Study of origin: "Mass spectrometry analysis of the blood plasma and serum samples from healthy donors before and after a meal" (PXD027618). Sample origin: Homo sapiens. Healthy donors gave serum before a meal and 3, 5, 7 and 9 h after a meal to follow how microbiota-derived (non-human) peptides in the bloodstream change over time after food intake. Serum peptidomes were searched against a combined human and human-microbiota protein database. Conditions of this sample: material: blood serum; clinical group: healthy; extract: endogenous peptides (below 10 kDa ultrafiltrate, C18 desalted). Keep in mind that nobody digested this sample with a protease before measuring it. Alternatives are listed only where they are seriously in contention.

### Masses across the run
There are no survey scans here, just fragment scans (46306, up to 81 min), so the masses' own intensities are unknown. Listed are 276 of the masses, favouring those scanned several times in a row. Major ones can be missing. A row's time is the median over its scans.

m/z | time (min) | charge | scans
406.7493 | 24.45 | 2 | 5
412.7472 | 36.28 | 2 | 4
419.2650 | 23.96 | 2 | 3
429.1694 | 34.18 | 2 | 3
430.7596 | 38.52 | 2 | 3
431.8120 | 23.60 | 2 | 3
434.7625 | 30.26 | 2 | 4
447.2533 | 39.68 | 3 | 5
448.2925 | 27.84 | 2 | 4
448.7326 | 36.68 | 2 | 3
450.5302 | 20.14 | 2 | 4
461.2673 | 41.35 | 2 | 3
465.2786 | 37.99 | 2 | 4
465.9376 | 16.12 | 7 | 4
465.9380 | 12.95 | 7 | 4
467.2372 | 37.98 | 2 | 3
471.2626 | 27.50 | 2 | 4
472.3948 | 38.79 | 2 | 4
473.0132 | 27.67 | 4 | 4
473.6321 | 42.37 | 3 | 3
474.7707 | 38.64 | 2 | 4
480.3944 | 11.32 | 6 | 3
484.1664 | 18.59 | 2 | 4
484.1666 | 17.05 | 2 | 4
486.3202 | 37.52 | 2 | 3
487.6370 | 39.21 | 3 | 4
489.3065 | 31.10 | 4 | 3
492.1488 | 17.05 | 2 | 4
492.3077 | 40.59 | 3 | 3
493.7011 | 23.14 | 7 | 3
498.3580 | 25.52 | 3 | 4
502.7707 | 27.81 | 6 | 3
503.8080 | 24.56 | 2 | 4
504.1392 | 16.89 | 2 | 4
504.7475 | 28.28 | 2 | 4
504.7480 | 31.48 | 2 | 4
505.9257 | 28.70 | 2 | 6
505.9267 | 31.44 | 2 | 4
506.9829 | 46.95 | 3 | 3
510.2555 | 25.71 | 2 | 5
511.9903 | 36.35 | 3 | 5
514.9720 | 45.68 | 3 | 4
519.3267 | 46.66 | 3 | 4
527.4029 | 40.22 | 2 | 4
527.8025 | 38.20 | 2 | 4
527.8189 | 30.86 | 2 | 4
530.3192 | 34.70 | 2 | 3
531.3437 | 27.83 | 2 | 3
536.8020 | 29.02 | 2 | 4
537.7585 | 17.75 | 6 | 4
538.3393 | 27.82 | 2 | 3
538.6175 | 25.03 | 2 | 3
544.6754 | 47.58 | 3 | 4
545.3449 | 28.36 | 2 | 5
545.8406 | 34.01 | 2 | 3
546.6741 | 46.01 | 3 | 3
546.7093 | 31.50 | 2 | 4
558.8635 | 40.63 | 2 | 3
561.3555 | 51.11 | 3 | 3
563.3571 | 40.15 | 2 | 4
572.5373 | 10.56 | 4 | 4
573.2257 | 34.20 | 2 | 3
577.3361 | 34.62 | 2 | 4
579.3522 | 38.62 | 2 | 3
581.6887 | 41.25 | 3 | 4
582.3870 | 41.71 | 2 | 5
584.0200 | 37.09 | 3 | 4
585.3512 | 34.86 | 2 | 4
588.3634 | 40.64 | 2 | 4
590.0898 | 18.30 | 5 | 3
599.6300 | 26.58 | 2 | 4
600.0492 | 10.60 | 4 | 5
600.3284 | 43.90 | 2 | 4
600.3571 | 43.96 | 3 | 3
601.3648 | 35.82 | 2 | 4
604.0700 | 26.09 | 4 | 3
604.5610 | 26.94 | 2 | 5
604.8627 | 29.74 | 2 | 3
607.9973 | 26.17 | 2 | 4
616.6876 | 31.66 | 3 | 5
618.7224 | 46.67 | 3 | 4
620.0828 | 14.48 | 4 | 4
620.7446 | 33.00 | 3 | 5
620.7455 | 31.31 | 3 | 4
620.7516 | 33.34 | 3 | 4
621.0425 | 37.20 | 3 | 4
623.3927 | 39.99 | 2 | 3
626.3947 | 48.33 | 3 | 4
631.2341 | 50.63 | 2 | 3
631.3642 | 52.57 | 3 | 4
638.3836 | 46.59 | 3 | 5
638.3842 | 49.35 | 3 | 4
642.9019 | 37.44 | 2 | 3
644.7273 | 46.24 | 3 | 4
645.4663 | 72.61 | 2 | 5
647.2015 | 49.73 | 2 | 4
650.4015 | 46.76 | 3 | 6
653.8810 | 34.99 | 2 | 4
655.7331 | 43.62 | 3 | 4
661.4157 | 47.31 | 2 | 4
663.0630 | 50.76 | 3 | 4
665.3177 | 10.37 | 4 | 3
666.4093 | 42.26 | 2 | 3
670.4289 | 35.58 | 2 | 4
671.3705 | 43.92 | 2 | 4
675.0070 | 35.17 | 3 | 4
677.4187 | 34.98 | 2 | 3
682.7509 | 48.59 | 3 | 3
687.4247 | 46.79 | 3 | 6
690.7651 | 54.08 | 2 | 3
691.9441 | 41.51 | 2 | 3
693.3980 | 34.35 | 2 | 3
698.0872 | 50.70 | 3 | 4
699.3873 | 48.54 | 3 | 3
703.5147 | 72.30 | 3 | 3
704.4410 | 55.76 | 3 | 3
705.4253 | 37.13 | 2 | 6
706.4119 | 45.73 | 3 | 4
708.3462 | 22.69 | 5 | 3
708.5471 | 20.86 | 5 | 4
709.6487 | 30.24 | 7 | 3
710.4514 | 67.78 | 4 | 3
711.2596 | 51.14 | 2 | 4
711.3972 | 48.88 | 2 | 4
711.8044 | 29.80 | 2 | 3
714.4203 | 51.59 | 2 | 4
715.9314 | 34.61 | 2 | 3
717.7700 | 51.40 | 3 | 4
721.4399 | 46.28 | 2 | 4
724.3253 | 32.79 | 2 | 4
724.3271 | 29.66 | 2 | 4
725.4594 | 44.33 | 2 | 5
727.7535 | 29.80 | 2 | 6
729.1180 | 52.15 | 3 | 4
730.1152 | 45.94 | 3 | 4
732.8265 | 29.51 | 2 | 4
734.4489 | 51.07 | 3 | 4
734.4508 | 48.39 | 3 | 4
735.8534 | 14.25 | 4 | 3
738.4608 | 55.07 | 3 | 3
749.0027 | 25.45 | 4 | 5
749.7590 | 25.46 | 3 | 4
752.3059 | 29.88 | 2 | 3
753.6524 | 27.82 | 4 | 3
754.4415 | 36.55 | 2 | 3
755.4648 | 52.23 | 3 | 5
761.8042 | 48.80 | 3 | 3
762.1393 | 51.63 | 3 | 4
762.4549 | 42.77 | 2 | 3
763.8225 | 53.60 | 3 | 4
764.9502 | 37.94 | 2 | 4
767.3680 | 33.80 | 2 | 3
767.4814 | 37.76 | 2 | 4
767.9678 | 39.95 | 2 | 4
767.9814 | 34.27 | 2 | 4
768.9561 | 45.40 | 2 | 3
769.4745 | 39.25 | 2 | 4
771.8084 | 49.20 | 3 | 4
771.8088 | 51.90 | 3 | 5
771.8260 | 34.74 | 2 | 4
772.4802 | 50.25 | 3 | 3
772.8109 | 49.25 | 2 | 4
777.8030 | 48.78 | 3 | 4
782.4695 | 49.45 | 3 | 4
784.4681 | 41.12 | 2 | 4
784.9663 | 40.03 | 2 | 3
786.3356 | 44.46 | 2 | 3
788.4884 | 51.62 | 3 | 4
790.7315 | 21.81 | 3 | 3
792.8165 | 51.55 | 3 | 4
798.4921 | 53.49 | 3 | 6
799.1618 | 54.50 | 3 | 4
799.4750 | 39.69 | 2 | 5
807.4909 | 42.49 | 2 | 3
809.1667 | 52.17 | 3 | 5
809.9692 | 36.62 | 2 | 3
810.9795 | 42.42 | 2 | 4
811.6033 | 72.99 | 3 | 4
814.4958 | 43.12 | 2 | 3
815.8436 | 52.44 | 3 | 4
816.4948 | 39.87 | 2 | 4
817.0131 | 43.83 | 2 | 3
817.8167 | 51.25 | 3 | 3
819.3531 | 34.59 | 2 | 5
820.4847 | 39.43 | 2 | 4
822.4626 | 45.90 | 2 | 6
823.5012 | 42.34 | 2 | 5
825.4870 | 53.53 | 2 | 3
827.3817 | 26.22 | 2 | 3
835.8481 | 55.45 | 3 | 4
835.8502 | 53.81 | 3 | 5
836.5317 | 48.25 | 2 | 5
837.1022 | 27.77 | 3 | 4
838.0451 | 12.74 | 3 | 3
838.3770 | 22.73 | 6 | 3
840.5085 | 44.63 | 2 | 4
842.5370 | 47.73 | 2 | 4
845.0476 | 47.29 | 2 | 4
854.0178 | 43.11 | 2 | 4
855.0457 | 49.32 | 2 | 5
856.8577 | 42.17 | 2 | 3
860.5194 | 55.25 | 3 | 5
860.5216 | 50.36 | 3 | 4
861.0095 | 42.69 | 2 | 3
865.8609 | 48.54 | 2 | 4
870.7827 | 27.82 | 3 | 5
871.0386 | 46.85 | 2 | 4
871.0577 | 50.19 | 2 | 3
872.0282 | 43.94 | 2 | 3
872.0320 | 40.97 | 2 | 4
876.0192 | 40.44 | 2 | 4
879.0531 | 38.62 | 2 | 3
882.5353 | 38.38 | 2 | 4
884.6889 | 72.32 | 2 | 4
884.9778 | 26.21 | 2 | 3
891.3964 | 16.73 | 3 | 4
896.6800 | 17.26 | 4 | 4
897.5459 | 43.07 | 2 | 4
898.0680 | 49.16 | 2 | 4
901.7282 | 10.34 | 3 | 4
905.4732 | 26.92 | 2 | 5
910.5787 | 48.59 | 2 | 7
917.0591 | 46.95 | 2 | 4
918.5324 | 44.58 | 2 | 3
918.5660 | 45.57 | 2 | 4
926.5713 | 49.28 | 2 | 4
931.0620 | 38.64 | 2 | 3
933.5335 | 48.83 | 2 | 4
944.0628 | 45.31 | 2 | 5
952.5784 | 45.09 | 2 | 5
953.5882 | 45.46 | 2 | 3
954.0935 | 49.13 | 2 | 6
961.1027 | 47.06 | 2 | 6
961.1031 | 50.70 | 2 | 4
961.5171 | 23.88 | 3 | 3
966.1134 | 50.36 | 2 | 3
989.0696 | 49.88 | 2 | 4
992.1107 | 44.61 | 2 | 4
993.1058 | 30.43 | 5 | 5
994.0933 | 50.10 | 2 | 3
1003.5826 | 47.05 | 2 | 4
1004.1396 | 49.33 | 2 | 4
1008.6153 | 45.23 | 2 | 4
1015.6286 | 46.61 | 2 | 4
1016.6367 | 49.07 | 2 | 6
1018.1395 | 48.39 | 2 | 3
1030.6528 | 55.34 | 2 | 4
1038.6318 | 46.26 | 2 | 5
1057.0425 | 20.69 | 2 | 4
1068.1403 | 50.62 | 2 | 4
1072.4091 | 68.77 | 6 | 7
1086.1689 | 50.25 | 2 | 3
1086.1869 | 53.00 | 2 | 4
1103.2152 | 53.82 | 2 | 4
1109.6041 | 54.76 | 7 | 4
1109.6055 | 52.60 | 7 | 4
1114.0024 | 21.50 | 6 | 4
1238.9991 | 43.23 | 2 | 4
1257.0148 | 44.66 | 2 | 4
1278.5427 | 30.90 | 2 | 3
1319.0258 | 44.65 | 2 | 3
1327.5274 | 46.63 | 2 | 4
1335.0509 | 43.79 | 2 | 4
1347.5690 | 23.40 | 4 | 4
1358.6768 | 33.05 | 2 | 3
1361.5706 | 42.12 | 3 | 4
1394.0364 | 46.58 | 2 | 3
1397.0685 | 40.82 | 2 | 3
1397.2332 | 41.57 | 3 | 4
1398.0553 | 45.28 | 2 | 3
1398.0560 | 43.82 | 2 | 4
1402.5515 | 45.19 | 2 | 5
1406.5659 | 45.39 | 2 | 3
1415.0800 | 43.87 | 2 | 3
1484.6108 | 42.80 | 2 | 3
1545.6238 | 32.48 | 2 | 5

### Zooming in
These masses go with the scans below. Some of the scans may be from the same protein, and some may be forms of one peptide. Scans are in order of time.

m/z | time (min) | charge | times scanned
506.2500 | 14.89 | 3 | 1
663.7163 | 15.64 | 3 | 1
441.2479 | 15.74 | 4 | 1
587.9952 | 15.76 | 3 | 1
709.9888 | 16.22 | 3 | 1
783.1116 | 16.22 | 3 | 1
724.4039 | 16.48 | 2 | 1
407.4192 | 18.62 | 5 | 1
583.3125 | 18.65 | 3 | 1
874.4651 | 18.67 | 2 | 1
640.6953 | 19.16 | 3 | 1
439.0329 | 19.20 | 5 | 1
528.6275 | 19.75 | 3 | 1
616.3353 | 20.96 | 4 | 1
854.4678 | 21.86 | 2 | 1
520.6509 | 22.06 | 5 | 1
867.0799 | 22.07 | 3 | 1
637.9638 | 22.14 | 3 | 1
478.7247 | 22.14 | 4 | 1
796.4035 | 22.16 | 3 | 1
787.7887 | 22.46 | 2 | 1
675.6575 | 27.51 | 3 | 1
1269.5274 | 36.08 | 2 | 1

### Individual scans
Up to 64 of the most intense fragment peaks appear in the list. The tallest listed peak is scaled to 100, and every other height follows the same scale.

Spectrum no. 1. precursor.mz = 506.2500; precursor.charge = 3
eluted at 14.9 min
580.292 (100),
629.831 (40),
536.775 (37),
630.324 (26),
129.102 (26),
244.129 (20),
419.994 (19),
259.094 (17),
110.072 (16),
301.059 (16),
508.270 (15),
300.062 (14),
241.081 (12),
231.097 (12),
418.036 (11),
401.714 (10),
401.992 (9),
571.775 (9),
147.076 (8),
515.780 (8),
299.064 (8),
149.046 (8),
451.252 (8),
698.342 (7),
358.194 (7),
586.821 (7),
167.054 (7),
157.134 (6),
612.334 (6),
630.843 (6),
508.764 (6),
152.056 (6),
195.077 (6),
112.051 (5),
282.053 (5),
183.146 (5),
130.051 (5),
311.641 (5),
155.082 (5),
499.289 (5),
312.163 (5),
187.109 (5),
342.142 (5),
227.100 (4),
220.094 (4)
Possible sequences:
- EEVSGNVSPGTRRE - 99%
Assignments: 130.051 = y_1-H2O; 155.082 = internal-PG; 187.109 = internal-VS; 231.097 = a_2; 241.081 = b_2-H2O; 244.129 = internal-VSG; 259.094 = b_2; 358.194 = y_6 2+; 401.714 = y_7 2+; 451.252 = y_8 2+; 508.270 = y_9 2+; 508.764 = y_9 2+ isotope; 536.775 = y_10 2+; 571.775 = y_11-NH3 2+; 580.292 = y_11 2+; 629.831 = y_12 2+; 630.324 = y_12 2+ isotope

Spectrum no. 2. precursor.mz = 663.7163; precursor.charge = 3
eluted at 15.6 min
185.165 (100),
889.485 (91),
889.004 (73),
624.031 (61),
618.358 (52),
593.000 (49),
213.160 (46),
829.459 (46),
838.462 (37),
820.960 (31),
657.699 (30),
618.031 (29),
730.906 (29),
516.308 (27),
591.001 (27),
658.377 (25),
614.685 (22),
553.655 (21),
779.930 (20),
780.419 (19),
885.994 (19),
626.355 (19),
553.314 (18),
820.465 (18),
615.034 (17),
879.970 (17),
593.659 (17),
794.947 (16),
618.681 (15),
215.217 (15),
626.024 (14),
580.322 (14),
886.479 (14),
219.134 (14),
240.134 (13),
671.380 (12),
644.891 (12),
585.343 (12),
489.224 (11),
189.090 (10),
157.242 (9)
Possible sequences:
- LVTSKGDKELRTGKEKVT - 90%
Assignments: 185.165 = a_2; 189.090 = internal-TS; 213.160 = b_2; 219.134 = y_2; 516.308 = y_9 2+; 593.000 = y_16 3+; 626.024 = y_17 3+; 626.355 = y_17 3+ isotope; 644.891 = y_11 2+; 657.699 = precursor-H2O 3+; 730.906 = y_13 2+; 794.947 = y_14 2+; 829.459 = b_8; 838.462 = y_15 2+; 879.970 = y_16-H2O 2+; 885.994 = b_16 2+; 889.004 = y_16 2+

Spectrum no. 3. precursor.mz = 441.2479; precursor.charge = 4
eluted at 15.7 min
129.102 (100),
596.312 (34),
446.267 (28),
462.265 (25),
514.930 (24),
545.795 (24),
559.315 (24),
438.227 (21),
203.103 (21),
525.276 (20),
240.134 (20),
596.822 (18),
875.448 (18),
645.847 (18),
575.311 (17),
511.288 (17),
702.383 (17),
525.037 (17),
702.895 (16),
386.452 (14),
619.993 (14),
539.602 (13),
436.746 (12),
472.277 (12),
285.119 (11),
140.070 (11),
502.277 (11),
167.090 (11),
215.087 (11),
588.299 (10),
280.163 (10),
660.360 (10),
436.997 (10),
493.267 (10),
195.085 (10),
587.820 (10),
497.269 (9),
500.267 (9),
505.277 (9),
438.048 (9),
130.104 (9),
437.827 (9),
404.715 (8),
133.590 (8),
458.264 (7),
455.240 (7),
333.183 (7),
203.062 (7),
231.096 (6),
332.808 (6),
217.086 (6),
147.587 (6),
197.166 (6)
Possible sequences:
- TEKLVTSKGDKELRTG - 99%
Assignments: 167.090 = y_3 2+; 203.103 = a_2; 231.096 = b_2; 333.183 = y_3; 436.746 = precursor-H2O 4+; 436.997 = precursor-NH3 4+; 438.227 = y_8 2+; 446.267 = y_4; 455.240 = b_4-NH3; 472.277 = b_4; 493.267 = y_9-H2O 2+; 502.277 = y_9 2+; 511.288 = y_14 3+; 545.795 = y_10 2+; 575.311 = y_5; 596.312 = y_11 2+; 596.822 = y_11 2+ isotope; 645.847 = y_12 2+; 702.383 = y_13 2+; 702.895 = y_13 2+ isotope; 875.448 = y_8

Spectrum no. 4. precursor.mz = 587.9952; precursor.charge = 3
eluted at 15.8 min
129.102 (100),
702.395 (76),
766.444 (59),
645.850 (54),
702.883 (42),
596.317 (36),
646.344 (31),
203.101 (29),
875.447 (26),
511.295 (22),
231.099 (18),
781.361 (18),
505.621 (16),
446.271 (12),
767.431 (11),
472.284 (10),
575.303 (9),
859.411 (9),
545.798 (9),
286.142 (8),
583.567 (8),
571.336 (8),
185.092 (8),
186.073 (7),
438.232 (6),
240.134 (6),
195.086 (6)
The same neutral mass as scan 3, in a different charge state and at about the same time. Shared peaks include scan 3's y_5, y_8, y_8 2+, y_10 2+, y_11 2+, y_12 2+, y_13 2+ and y_14 3+.
Possible sequences:
- TEKLVTSKGDKELRTG - 99%
Assignments: 203.101 = a_2; 231.099 = b_2; 438.232 = y_8 2+; 446.271 = y_4; 472.284 = b_4; 511.295 = y_14 3+; 545.798 = y_10 2+; 571.336 = b_5; 575.303 = y_5; 596.317 = y_11 2+; 645.850 = y_12 2+; 646.344 = y_12 2+ isotope; 702.395 = y_13 2+; 766.444 = y_14 2+; 875.447 = y_8

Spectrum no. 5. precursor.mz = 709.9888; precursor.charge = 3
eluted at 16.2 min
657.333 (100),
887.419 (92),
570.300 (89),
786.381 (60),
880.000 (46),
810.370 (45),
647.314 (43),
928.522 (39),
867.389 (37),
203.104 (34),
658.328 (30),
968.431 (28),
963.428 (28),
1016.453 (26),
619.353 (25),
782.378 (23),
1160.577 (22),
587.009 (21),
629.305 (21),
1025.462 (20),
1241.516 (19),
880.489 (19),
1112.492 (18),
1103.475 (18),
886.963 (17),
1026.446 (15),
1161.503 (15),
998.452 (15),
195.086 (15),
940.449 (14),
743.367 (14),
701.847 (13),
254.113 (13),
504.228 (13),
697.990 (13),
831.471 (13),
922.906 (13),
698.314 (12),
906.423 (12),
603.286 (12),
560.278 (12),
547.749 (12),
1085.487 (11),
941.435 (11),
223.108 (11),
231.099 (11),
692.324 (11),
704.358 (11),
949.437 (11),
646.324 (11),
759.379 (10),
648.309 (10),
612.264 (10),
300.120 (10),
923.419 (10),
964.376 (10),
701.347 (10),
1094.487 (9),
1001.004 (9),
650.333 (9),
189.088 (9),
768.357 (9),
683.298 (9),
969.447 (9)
Possible sequences:
- TRGGSTSYGTGSETESPRNPS - 99%
Assignments: 189.088 = internal-ST; 203.104 = y_2; 231.099 = internal-ET; 300.120 = y_3-NH3; 504.228 = b_11-H2O 2+; 547.749 = b_12-H2O 2+; 560.278 = b_6; 570.300 = y_5; 612.264 = b_13-H2O 2+; 629.305 = b_7-H2O; 647.314 = b_7; 648.309 = b_7 isotope; 657.333 = y_6; 658.328 = y_6 isotope; 768.357 = y_7-H2O; 782.378 = a_8; 786.381 = y_7; 810.370 = b_8; 867.389 = b_9; 887.419 = y_8; 906.423 = b_18 2+; 940.449 = a_10; 963.428 = b_19 2+; 968.431 = b_10; 969.447 = b_10 isotope; 998.452 = y_9-H2O; 1016.453 = y_9; 1025.462 = b_11; 1085.487 = y_10-H2O; 1094.487 = b_12-H2O; 1103.475 = y_10; 1112.492 = b_12; 1241.516 = b_13

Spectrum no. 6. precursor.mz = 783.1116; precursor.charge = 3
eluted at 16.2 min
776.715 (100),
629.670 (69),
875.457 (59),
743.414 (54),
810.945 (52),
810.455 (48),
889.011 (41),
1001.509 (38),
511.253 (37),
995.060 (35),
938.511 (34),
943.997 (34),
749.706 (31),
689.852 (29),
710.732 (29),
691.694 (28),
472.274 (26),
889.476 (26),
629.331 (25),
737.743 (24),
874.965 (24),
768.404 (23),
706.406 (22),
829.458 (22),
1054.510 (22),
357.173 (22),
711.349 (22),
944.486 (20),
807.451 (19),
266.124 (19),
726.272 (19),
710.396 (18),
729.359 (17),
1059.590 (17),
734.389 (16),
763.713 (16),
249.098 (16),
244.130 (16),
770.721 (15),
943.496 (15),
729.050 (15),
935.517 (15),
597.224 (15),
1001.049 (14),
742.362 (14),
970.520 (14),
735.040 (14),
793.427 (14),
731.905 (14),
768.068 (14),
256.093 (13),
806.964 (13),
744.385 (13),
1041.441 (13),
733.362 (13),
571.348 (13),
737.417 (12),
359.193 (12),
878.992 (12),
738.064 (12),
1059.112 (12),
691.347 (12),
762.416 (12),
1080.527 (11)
Compared with scan 4, the neutral mass is about 585.35 Da heavier. Shared peaks include scan 4's b_4 and b_5. Moved by the same mass, divided by the ion's charge: that scan's y_11 2+ to 889.011 (y_16 2+ here), y_12 2+ to 938.511 (y_17 2+ here), y_13 2+ to 995.060 (y_18 2+ here), y_14 2+ to 1059.112 (y_19 2+ here).
Possible sequences:
- TEKLVTSKGDKELRTGKEKVT - 90%
Assignments: 359.193 = b_3; 472.274 = b_4; 571.348 = b_5; 706.406 = b_13-H2O 2+; 762.416 = y_7; 793.427 = b_14 2+; 829.458 = y_15-H2O 2+; 889.011 = y_16 2+; 938.511 = y_17 2+; 995.060 = y_18 2+; 1001.049 = b_18 2+; 1059.112 = y_19 2+; 1059.590 = b_10

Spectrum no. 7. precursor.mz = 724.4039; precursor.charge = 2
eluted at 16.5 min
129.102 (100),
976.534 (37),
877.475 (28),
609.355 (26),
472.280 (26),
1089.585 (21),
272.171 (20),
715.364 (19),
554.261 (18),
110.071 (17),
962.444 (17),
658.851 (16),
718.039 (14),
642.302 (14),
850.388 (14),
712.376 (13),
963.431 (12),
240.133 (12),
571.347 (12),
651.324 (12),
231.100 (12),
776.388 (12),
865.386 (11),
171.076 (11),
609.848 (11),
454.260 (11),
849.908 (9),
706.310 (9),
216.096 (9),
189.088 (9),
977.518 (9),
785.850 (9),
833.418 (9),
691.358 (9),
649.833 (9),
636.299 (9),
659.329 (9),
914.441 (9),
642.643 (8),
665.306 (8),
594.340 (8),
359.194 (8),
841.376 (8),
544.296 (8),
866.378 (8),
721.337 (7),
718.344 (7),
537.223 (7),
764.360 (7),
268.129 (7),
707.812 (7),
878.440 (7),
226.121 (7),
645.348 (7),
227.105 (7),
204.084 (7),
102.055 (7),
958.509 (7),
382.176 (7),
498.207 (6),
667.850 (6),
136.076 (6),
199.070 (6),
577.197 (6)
Against scan 4, this peptide measures about 314.17 Da lighter. Shared peaks include that scan's b_2, b_4 and b_5. Moved by the same mass, divided by the ion's charge: scan 4's y_14 2+ to 609.355 (y_11 2+ here).
Possible sequences:
- TEKLVTSKGDKEL - 98%
Assignments: 102.055 = E immonium; 231.100 = b_2; 359.194 = b_3; 454.260 = b_4-H2O; 472.280 = b_4; 571.347 = b_5; 594.340 = b_11 2+; 609.355 = y_11 2+; 609.848 = y_11 2+ isotope; 649.833 = b_12-H2O 2+; 658.851 = b_12 2+; 776.388 = y_7; 877.475 = y_8; 958.509 = y_9-H2O; 976.534 = y_9; 1089.585 = y_10

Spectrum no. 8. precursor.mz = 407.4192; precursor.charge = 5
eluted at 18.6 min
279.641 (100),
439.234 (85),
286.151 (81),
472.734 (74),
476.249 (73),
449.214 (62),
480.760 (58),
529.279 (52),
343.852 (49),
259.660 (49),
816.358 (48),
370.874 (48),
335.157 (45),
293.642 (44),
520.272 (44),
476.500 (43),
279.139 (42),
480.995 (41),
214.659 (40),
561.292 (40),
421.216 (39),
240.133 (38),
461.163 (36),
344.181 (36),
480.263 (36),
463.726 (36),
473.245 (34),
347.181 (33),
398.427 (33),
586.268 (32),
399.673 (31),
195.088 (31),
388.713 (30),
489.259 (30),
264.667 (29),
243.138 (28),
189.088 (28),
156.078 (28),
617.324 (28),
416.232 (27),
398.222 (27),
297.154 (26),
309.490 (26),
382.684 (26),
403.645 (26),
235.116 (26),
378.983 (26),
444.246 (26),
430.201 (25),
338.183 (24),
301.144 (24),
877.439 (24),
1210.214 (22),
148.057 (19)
Possible sequences:
- REYHTEKLVTSKGDKEL - 99%
Assignments: 243.138 = y_2-H2O; 286.151 = b_2; 293.642 = b_4 2+; 335.157 = b_5-H2O 2+; 388.713 = y_7 2+; 399.673 = b_6-H2O 2+; 421.216 = a_3; 439.234 = y_8 2+; 449.214 = b_3; 463.726 = b_7-H2O 2+; 472.734 = b_7 2+; 480.263 = y_9-NH3 2+; 520.272 = b_8-H2O 2+; 529.279 = b_8 2+; 561.292 = y_5; 586.268 = b_4; 816.358 = b_6; 877.439 = y_8

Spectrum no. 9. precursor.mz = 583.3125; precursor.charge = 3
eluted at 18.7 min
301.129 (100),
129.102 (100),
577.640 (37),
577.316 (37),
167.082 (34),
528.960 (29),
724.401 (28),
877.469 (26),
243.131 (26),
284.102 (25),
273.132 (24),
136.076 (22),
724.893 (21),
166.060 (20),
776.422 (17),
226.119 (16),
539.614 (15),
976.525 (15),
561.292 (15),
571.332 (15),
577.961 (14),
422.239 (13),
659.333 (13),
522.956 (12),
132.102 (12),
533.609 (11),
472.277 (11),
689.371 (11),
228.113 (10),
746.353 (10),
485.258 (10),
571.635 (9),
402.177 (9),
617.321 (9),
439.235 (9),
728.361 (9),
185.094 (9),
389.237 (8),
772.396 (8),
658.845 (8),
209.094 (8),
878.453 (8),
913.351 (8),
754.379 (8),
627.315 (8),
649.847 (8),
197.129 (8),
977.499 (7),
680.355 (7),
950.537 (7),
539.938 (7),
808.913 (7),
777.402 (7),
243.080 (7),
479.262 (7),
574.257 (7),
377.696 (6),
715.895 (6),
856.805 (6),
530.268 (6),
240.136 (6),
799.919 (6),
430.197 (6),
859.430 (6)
Against scan 8, this peptide measures about 285.14 Da lighter. Shared peaks include that scan's y_5 and y_8 2+. Shifted by that mass: that scan's b_4 to 301.129 (b_2 here).
Possible sequences:
- YHTEKLVTSKGDKEL - 99%
Assignments: 132.102 = y_1; 136.076 = Y immonium; 243.131 = y_2-H2O; 273.132 = a_2; 301.129 = b_2; 377.696 = b_6-H2O 2+; 389.237 = y_3; 402.177 = b_3; 430.197 = internal-GDKE; 439.235 = y_8 2+; 472.277 = internal-TEKL; 528.960 = y_14 3+; 530.268 = b_9 2+; 561.292 = y_5; 577.316 = precursor-H2O 3+; 577.640 = precursor-NH3 3+; 659.333 = b_5; 680.355 = b_12 2+; 689.371 = y_6; 715.895 = y_13-NH3 2+; 724.401 = y_13 2+; 724.893 = y_13 2+ isotope; 754.379 = b_6-H2O; 772.396 = b_6; 776.422 = y_7; 799.919 = b_14-H2O 2+; 808.913 = b_14 2+; 859.430 = y_8-H2O; 877.469 = y_8; 976.525 = y_9

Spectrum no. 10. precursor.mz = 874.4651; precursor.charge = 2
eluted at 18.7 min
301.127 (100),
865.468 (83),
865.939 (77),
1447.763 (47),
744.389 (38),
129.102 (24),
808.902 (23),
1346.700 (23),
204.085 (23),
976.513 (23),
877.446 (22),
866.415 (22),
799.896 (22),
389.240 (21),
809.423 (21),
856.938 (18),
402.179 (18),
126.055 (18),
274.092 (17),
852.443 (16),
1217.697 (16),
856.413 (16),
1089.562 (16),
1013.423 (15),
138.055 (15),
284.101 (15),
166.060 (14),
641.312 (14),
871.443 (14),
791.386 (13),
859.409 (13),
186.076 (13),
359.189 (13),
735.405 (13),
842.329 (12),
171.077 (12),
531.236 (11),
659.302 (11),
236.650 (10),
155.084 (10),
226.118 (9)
Same neutral mass as scan 9, in a different charge state and at about the same time. Shared peaks include scan 9's b_2, b_3, b_14 2+, y_3 and y_9.
Possible sequences:
- YHTEKLVTSKGDKEL - 99%
Assignments: 301.127 = b_2; 359.189 = internal-TEK; 389.240 = y_3; 402.179 = b_3; 531.236 = b_4; 641.312 = b_5-H2O; 659.302 = b_5; 735.405 = b_13-H2O 2+; 744.389 = b_13 2+; 799.896 = b_14-H2O 2+; 808.902 = b_14 2+; 859.409 = y_8-H2O; 865.468 = precursor-H2O 2+; 865.939 = precursor-NH3 2+; 871.443 = b_7; 877.446 = y_8; 976.513 = y_9; 1089.562 = y_10; 1217.697 = y_11; 1346.700 = y_12; 1447.763 = y_13

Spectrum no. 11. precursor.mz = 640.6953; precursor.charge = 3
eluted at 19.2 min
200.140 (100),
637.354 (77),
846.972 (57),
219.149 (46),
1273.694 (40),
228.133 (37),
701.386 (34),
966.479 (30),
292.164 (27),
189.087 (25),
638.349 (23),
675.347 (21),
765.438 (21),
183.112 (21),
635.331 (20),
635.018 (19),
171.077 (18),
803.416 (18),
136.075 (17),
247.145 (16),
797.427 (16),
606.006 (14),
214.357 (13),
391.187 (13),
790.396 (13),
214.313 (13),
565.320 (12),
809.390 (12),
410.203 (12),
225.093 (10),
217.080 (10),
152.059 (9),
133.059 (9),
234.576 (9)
Possible sequences:
- NIYKKPPIYKQRESVG - 99%
Assignments: 136.075 = Y immonium; 189.087 = internal-ES-CO; 200.140 = a_2; 217.080 = internal-ES; 228.133 = b_2; 292.164 = internal-YK; 391.187 = b_3; 635.018 = precursor-NH3 3+; 637.354 = y_11 2+; 675.347 = y_6; 701.386 = y_12 2+; 765.438 = b_12 2+; 803.416 = y_7; 846.972 = y_14 2+; 966.479 = y_8; 1273.694 = y_11

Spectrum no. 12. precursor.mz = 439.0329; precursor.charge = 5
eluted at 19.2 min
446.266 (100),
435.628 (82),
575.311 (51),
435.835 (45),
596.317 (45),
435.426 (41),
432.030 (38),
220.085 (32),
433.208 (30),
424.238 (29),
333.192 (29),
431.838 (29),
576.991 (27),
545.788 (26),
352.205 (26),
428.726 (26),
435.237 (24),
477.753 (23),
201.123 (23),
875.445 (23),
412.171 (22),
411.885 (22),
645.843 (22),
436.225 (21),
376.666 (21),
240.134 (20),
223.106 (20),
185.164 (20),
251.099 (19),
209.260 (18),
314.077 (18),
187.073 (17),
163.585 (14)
Compared with scan 4, this peptide measures about 429.16 Da heavier. Shared peaks include scan 4's y_4, y_5, y_8, y_10 2+, y_11 2+ and y_12 2+.
Possible sequences:
- EYHTEKLVTSKGDKELRTG - 90%
Assignments: 201.123 = internal-VT; 333.192 = y_3; 352.205 = y_6 2+; 435.426 = precursor-H2O 5+; 435.628 = precursor-NH3 5+; 435.835 = precursor-NH3 5+ isotope; 446.266 = y_4; 545.788 = y_10 2+; 575.311 = y_5; 596.317 = y_11 2+; 645.843 = y_12 2+; 875.445 = y_8

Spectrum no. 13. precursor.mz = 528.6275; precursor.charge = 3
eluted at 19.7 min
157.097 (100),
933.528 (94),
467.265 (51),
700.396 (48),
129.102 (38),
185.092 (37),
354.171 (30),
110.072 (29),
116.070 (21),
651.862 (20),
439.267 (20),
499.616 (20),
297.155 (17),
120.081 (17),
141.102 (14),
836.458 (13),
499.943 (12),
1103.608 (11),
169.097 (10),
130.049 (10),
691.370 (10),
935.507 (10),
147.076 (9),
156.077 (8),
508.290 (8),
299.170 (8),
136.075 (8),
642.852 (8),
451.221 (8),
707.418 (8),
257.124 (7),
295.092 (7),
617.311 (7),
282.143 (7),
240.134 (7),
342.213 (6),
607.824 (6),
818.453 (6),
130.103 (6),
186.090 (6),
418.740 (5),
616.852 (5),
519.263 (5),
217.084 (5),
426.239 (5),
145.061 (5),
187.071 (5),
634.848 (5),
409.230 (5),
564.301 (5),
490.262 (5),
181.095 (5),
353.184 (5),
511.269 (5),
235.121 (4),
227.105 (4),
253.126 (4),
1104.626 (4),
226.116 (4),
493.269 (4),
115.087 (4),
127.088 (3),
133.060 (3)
Possible sequences:
- SPPAQGIPEAKVRHP - 99%
Assignments: 110.072 = H immonium; 116.070 = y_1; 141.102 = internal-PA-CO; 157.097 = a_2; 169.097 = internal-PA; 185.092 = b_2; 186.090 = internal-QG; 227.105 = internal-PE; 235.121 = y_2-H2O; 253.126 = y_2; 257.124 = internal-AQG; 282.143 = b_3; 297.155 = internal-PAQ; 299.170 = internal-QGI; 353.184 = b_4; 354.171 = internal-PAQG; 409.230 = y_3; 418.740 = y_7 2+; 426.239 = internal-PEAK; 467.265 = y_8 2+; 499.616 = y_14 3+; 499.943 = y_14 3+ isotope; 508.290 = y_4; 607.824 = y_11-NH3 2+; 642.852 = y_12-H2O 2+; 651.862 = y_12 2+; 691.370 = y_13-H2O 2+; 700.396 = y_13 2+; 707.418 = y_6; 818.453 = y_7-H2O; 836.458 = y_7; 933.528 = y_8; 1103.608 = y_10; 1104.626 = y_10 isotope

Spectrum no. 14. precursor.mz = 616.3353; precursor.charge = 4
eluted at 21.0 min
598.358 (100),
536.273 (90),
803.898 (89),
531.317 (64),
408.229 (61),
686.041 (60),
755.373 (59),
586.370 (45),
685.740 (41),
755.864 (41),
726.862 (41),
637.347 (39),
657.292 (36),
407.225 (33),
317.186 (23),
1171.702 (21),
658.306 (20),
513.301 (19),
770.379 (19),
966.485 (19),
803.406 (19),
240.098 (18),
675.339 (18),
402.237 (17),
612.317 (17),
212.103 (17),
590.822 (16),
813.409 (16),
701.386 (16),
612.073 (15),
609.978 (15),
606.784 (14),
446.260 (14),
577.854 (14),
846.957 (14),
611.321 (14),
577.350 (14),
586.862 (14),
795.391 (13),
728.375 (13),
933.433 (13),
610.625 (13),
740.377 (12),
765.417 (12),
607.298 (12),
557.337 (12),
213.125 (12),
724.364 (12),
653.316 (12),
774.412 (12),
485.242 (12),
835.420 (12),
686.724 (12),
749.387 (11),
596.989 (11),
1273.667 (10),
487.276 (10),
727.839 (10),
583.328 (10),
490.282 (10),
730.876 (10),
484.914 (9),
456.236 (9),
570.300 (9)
Against scan 11, this peptide measures about 542.25 Da heavier. The peaks in common include scan 11's y_6, y_7, y_8, y_11, y_11 2+, y_12 2+ and y_14 2+. Shifted by that mass: scan 11's b_2 to 770.379 (b_7 here), b_3 to 933.433 (b_8 here).
Possible sequences:
- SRPDSNIYKKPPIYKQRESVG - 99%
Assignments: 402.237 = y_7 2+; 456.236 = b_4; 612.073 = precursor-NH3 4+; 612.317 = precursor-NH3 4+ isotope; 637.347 = y_11 2+; 657.292 = b_6; 658.306 = y_6-NH3; 675.339 = y_6; 701.386 = y_12 2+; 740.377 = y_19 3+; 765.417 = y_13 2+; 770.379 = b_7; 803.406 = y_7; 846.957 = y_14 2+; 933.433 = b_8; 966.485 = y_8; 1273.667 = y_11

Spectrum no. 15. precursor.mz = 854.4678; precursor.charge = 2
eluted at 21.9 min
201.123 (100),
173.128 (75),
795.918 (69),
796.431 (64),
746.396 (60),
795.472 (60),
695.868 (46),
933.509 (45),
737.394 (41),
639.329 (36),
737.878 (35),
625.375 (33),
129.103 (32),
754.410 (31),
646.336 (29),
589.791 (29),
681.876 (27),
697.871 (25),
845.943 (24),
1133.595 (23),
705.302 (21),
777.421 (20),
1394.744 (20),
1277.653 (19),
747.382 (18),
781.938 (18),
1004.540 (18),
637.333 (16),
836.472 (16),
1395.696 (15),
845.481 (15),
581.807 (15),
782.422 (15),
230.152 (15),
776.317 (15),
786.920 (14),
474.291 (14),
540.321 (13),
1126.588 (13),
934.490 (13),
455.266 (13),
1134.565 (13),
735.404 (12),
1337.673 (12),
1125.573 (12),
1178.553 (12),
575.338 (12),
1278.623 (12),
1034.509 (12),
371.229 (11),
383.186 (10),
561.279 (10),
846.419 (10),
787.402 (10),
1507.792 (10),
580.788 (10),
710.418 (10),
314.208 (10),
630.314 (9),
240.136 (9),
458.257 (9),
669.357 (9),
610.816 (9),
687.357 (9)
Possible sequences:
- TVIGPDGHKEVTKEVV - 99%
Assignments: 173.128 = a_2; 201.123 = b_2; 230.152 = internal-TK; 314.208 = b_3; 371.229 = b_4; 458.257 = internal-KEVT; 474.291 = y_4; 575.338 = y_5; 669.357 = y_12 2+; 681.876 = b_13 2+; 697.871 = y_13 2+; 737.394 = b_14-H2O 2+; 737.878 = b_14-NH3 2+; 746.396 = b_14 2+; 754.410 = y_14 2+; 786.920 = b_15-H2O 2+; 787.402 = b_15-NH3 2+; 795.918 = b_15 2+; 796.431 = b_15 2+ isotope; 845.481 = precursor-H2O 2+; 845.943 = precursor-NH3 2+; 1034.509 = b_10; 1133.595 = b_11; 1394.744 = y_13; 1507.792 = y_14

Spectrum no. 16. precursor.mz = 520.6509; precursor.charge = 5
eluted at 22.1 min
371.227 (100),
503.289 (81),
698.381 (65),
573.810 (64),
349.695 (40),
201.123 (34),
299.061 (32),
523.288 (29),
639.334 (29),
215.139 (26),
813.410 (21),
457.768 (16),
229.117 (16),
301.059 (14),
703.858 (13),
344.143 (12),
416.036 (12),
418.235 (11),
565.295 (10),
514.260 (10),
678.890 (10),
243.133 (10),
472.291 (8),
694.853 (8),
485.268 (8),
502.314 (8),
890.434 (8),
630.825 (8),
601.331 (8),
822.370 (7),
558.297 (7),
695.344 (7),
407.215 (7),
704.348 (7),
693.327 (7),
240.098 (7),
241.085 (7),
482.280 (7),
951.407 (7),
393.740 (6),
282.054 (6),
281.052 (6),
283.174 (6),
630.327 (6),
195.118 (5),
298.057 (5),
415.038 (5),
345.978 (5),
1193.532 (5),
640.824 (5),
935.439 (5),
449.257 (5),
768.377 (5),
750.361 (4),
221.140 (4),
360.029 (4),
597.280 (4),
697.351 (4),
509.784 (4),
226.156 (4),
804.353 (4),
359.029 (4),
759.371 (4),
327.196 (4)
Possible sequences:
- IETKGQYDEEEMTMQQAKRRQ - 99%
Assignments: 215.139 = a_2; 243.133 = b_2; 393.740 = y_6 2+; 449.257 = y_7-NH3 2+; 457.768 = y_7 2+; 523.288 = y_8 2+; 565.295 = y_9-NH3 2+; 573.810 = y_9 2+; 597.280 = b_10 2+; 630.327 = y_10-H2O 2+; 630.825 = y_10-NH3 2+; 639.334 = y_10 2+; 694.853 = y_11-H2O 2+; 695.344 = y_11-NH3 2+; 703.858 = y_11 2+; 704.348 = y_11 2+ isotope; 759.371 = y_12-H2O 2+; 768.377 = y_12 2+; 935.439 = b_8; 1193.532 = b_10

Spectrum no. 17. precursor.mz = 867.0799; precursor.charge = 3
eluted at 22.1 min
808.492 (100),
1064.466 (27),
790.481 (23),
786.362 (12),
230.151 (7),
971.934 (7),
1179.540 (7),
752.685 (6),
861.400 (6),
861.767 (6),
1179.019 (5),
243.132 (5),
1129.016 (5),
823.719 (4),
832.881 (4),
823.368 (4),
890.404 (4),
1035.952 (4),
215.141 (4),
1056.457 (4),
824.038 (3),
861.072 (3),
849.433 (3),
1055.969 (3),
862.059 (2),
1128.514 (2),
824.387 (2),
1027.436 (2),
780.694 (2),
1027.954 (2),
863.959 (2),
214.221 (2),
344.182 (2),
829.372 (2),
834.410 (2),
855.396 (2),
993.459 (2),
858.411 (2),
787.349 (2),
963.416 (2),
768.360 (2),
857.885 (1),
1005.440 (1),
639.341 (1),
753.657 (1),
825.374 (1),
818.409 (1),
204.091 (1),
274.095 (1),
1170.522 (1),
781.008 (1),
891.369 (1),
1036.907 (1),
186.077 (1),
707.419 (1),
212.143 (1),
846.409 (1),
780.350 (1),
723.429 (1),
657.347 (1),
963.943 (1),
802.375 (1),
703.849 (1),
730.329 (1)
Same neutral mass as scan 16, in a different charge state and at about the same time. Shared peaks include that scan's b_2, y_10 2+, y_11 2+ and y_12 2+.
Possible sequences:
- IETKGQYDEEEMTMQQAKRRQ - 99%
Assignments: 215.141 = a_2; 230.151 = y_3 2+; 243.132 = b_2; 344.182 = b_3; 639.341 = y_10 2+; 657.347 = b_6; 703.849 = y_11 2+; 752.685 = y_18 3+; 768.360 = y_12 2+; 786.362 = y_19 3+; 802.375 = b_7-H2O; 824.387 = y_13-NH3 2+; 829.372 = y_20 3+; 832.881 = y_13 2+; 861.072 = precursor-H2O 3+; 861.400 = precursor-NH3 3+; 890.404 = y_14 2+; 963.416 = y_15-NH3 2+; 971.934 = y_15 2+; 1027.436 = y_16-NH3 2+; 1027.954 = y_16-NH3 2+ isotope; 1035.952 = y_16 2+; 1055.969 = y_17-NH3 2+; 1056.457 = y_17-NH3 2+ isotope; 1064.466 = b_9; 1128.514 = y_18 2+; 1129.016 = y_18 2+ isotope; 1170.522 = y_19-NH3 2+; 1179.019 = y_19 2+; 1179.540 = y_19 2+ isotope

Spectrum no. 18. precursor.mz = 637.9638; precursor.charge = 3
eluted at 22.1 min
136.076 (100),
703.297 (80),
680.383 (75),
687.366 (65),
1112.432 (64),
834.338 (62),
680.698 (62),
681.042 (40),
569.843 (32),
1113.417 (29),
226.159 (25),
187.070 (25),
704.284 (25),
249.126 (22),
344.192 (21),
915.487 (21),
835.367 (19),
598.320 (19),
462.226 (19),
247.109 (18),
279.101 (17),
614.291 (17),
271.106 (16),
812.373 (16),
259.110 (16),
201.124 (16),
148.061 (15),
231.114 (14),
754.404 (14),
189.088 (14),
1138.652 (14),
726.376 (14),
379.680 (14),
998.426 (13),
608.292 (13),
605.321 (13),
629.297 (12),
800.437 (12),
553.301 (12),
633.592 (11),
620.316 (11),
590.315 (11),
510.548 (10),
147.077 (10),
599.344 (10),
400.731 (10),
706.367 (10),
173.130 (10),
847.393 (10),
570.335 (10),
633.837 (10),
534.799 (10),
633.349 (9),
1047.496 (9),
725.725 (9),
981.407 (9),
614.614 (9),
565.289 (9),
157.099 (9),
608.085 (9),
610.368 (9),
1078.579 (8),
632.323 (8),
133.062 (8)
Possible sequences:
- STRGDADMYDLPKKEDA - 99%
Assignments: 136.076 = Y immonium; 187.070 = y_2-H2O; 189.088 = b_2; 344.192 = y_6 2+; 400.731 = y_7 2+; 462.226 = y_4; 590.315 = y_5; 598.320 = internal-PKKED; 687.366 = y_6; 703.297 = b_7; 800.437 = y_7; 834.338 = b_8; 915.487 = y_8; 1078.579 = y_9; 1112.432 = b_10; 1113.417 = b_10 isotope

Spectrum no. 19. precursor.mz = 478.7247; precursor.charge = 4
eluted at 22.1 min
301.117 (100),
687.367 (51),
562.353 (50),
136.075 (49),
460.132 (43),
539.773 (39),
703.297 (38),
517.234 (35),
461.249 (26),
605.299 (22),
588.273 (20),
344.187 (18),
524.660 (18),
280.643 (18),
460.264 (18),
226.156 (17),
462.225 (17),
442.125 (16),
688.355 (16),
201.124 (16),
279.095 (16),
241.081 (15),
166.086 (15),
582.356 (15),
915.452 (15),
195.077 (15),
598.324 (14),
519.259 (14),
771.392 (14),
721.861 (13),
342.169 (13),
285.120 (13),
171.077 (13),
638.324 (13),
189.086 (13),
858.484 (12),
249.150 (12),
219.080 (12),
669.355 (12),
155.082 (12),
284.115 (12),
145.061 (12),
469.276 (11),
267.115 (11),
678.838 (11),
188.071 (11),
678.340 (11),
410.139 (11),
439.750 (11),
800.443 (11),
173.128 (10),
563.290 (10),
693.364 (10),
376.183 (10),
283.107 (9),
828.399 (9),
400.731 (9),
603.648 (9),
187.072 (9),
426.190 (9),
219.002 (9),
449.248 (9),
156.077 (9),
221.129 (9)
The same neutral mass as scan 18, at another charge and at about the same time. Recurring here: scan 18's b_2, b_7, y_4, y_6, y_6 2+, y_7 and y_7 2+.
Possible sequences:
- STRGDADMYDLPKKEDA - 99%
Assignments: 136.075 = Y immonium; 171.077 = b_2-H2O; 187.072 = y_2-H2O; 189.086 = b_2; 344.187 = y_6 2+; 400.731 = y_7 2+; 410.139 = internal-DMY; 449.248 = y_8-H2O 2+; 462.225 = y_4; 517.234 = b_5; 539.773 = y_9 2+; 588.273 = b_6; 598.324 = internal-PKKED; 605.299 = y_10 2+; 669.355 = y_6-H2O; 687.367 = y_6; 703.297 = b_7; 800.443 = y_7

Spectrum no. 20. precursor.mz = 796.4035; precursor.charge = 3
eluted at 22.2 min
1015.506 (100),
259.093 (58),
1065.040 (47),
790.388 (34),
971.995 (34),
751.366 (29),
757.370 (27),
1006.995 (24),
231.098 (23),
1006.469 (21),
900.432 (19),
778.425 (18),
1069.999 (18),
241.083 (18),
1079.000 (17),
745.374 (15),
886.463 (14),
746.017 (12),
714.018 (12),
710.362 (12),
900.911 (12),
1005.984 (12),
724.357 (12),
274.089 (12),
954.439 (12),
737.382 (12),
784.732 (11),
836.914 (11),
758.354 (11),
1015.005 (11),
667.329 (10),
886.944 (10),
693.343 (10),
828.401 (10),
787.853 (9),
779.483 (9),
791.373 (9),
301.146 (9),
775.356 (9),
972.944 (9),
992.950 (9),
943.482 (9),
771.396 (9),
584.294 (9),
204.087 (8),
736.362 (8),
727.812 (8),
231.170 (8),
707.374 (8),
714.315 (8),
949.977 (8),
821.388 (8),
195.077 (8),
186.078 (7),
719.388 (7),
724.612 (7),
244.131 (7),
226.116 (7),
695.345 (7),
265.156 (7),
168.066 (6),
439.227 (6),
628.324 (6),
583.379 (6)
Against scan 1, the neutral mass is about 870.46 Da heavier. Recurring here: that scan's b_2. Shifted by that mass, divided by the ion's charge: that scan's y_8 2+ to 886.463 (y_15 2+ here), y_9 2+ to 943.482 (y_16 2+ here), y_10 2+ to 971.995 (y_17 2+ here), y_11 2+ to 1015.506 (y_18 2+ here), y_12 2+ to 1065.040 (y_19 2+ here).
Possible sequences:
- EEVSGNVSPGTRREYHTEKLV - 90%
Assignments: 231.098 = a_2; 231.170 = y_2; 241.083 = b_2-H2O; 259.093 = b_2; 301.146 = internal-NVS; 707.374 = y_11-H2O 2+; 710.362 = y_19 3+; 736.362 = y_12-NH3 2+; 790.388 = precursor-H2O 3+; 828.401 = y_14-NH3 2+; 836.914 = y_14 2+; 886.463 = y_15 2+; 943.482 = y_16 2+; 971.995 = y_17 2+; 1006.995 = y_18-NH3 2+; 1015.506 = y_18 2+; 1065.040 = y_19 2+; 1069.999 = b_19-H2O 2+; 1079.000 = b_19 2+

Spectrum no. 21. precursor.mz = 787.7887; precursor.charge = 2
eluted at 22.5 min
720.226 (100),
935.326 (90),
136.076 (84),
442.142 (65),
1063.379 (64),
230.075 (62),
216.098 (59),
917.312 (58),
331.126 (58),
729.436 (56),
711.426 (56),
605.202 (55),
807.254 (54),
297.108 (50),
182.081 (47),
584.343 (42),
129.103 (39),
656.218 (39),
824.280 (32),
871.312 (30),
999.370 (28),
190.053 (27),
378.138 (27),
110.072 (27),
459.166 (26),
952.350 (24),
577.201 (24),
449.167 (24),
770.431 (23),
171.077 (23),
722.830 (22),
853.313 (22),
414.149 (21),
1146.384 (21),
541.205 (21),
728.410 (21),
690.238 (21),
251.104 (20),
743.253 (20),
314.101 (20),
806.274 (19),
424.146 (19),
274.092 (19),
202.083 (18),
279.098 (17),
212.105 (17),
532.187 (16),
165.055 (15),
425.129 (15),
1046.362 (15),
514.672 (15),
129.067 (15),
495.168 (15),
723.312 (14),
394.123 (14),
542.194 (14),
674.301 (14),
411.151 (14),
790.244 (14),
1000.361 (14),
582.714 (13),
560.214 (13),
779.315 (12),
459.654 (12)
Possible sequences:
- [Acetyl]-M[Oxidation]DHYDSQQTNDY - 95%
Assignments: 110.072 = H immonium; 136.076 = Y immonium; 182.081 = y_1; 190.053 = b_1; 202.083 = internal-ND-CO; 216.098 = internal-SQ; 230.075 = internal-ND; 279.098 = y_2-H2O; 297.108 = y_2; 331.126 = internal-DSQ; 378.138 = b_3-CH4SO; 394.123 = y_3-NH3; 411.151 = y_3; 414.149 = a_3; 442.142 = b_3; 459.166 = b_7-H2O 2+; 459.654 = b_7-NH3 2+; 495.168 = y_4-NH3; 532.187 = b_8 2+; 541.205 = b_4-CH4SO; 577.201 = a_4; 582.714 = b_9 2+; 605.202 = b_4; 720.226 = b_5; 743.253 = b_6-CH4SO; 807.254 = b_6; 871.312 = b_7-CH4SO; 917.312 = b_7-H2O; 935.326 = b_7; 952.350 = y_8-H2O; 999.370 = b_8-CH4SO; 1000.361 = b_8-CH4SO isotope; 1046.362 = b_8-NH3; 1063.379 = b_8

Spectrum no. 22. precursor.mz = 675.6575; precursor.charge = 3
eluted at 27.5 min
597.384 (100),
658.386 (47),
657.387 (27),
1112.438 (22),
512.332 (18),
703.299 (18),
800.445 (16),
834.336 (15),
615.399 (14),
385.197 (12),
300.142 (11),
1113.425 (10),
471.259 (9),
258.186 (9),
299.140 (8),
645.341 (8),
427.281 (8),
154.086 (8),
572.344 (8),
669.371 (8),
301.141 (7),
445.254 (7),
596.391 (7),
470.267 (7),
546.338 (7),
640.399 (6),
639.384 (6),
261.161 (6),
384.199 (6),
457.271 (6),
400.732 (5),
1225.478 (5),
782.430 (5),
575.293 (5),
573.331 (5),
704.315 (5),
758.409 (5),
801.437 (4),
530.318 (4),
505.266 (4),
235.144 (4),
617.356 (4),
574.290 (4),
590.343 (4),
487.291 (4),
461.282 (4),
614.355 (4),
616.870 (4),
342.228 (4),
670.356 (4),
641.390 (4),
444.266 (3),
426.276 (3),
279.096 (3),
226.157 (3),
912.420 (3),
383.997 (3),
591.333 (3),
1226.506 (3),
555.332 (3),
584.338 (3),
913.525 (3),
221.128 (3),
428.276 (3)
Compared with scan 19, the neutral mass is about 113.08 Da heavier. Recurring here: that scan's b_7. Shifted by that mass, divided by the ion's charge: that scan's y_4 to 575.293 (y_5 here), y_6 to 800.445 (y_7 here), y_6 2+ to 400.732 (y_7 2+ here), y_7 to 913.525 (y_8 here), y_7 2+ to 457.271 (y_8 2+ here).
Possible sequences:
- STRGDADMYDLPKKEDAL - 90%
Assignments: 384.199 = b_4-H2O; 400.732 = y_7 2+; 457.271 = y_8 2+; 575.293 = y_5; 703.299 = b_7; 782.430 = y_7-H2O; 800.445 = y_7; 801.437 = y_7 isotope; 834.336 = b_8; 913.525 = y_8; 1112.438 = b_10; 1113.425 = b_10 isotope; 1225.478 = b_11

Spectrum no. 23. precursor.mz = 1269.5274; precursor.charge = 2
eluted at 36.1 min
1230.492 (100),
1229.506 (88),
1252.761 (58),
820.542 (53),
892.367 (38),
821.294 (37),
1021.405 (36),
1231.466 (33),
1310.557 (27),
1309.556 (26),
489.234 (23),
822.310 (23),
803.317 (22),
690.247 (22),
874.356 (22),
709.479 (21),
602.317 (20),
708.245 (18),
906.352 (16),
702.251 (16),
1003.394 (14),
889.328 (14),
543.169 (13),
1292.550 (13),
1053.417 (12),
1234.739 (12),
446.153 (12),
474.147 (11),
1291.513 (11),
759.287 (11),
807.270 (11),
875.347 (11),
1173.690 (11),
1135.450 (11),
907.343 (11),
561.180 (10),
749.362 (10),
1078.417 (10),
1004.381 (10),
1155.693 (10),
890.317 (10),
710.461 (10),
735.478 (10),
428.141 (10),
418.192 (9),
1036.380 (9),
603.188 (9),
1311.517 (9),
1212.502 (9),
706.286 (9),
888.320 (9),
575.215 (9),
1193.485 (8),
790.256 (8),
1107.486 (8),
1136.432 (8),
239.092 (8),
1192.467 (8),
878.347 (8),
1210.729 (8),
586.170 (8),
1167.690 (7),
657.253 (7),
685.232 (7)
Possible sequences: unassigned

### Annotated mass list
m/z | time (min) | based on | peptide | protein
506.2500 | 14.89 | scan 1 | EEVSGNVSPGTRRE | FGA
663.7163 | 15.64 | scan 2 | LVTSKGDKELRTGKEKVT | FGA
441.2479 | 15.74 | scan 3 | TEKLVTSKGDKELRTG | FGA
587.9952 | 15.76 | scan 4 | TEKLVTSKGDKELRTG | FGA
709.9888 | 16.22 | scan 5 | TRGGSTSYGTGSETESPRNPS | FGA
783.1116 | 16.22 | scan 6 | TEKLVTSKGDKELRTGKEKVT | FGA
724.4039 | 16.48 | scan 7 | TEKLVTSKGDKEL | FGA
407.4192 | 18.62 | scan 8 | REYHTEKLVTSKGDKEL | FGA
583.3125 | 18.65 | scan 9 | YHTEKLVTSKGDKEL | FGA
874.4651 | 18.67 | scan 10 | YHTEKLVTSKGDKEL | FGA
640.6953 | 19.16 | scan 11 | NIYKKPPIYKQRESVG | DMTN
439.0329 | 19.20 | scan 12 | EYHTEKLVTSKGDKELRTG | FGA
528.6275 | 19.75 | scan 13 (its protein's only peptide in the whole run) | SPPAQGIPEAKVRHP | VSIR (rests on one peptide)
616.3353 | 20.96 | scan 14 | SRPDSNIYKKPPIYKQRESVG | DMTN
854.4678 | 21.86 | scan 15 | TVIGPDGHKEVTKEVV | FGA
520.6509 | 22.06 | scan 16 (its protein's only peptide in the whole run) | IETKGQYDEEEMTMQQAKRRQ | DSG3 (rests on one peptide)
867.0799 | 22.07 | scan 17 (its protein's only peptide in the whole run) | IETKGQYDEEEMTMQQAKRRQ | DSG3 (rests on one peptide)
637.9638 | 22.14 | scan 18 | STRGDADMYDLPKKEDA | EMD
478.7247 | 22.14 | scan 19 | STRGDADMYDLPKKEDA | EMD
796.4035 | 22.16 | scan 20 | EEVSGNVSPGTRREYHTEKLV | FGA
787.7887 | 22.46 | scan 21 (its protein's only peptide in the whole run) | [Acetyl]-M[Oxidation]DHYDSQQTNDY | ACTN1 (rests on one peptide)
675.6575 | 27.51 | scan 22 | STRGDADMYDLPKKEDAL | EMD
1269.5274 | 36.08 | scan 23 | unknown | -

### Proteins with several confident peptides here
- Scans 1, 2, 3, 4, 5, 6, 7, 8, 9, 10, 12, 15 and 20: 11 peptides of Fibrinogen alpha chain (FGA, P02671). These scans cover residues 270-290, 414-450 and 468-483 of its 866 residues.
- Scans 11 and 14: 2 peptides of Dematin (DMTN, Q08495). These scans cover residues 134-154 of its 405 residues.
- Scans 18, 19 and 22: 2 peptides of Emerin (EMD, P50402). These scans cover residues 66-83 of its 254 residues.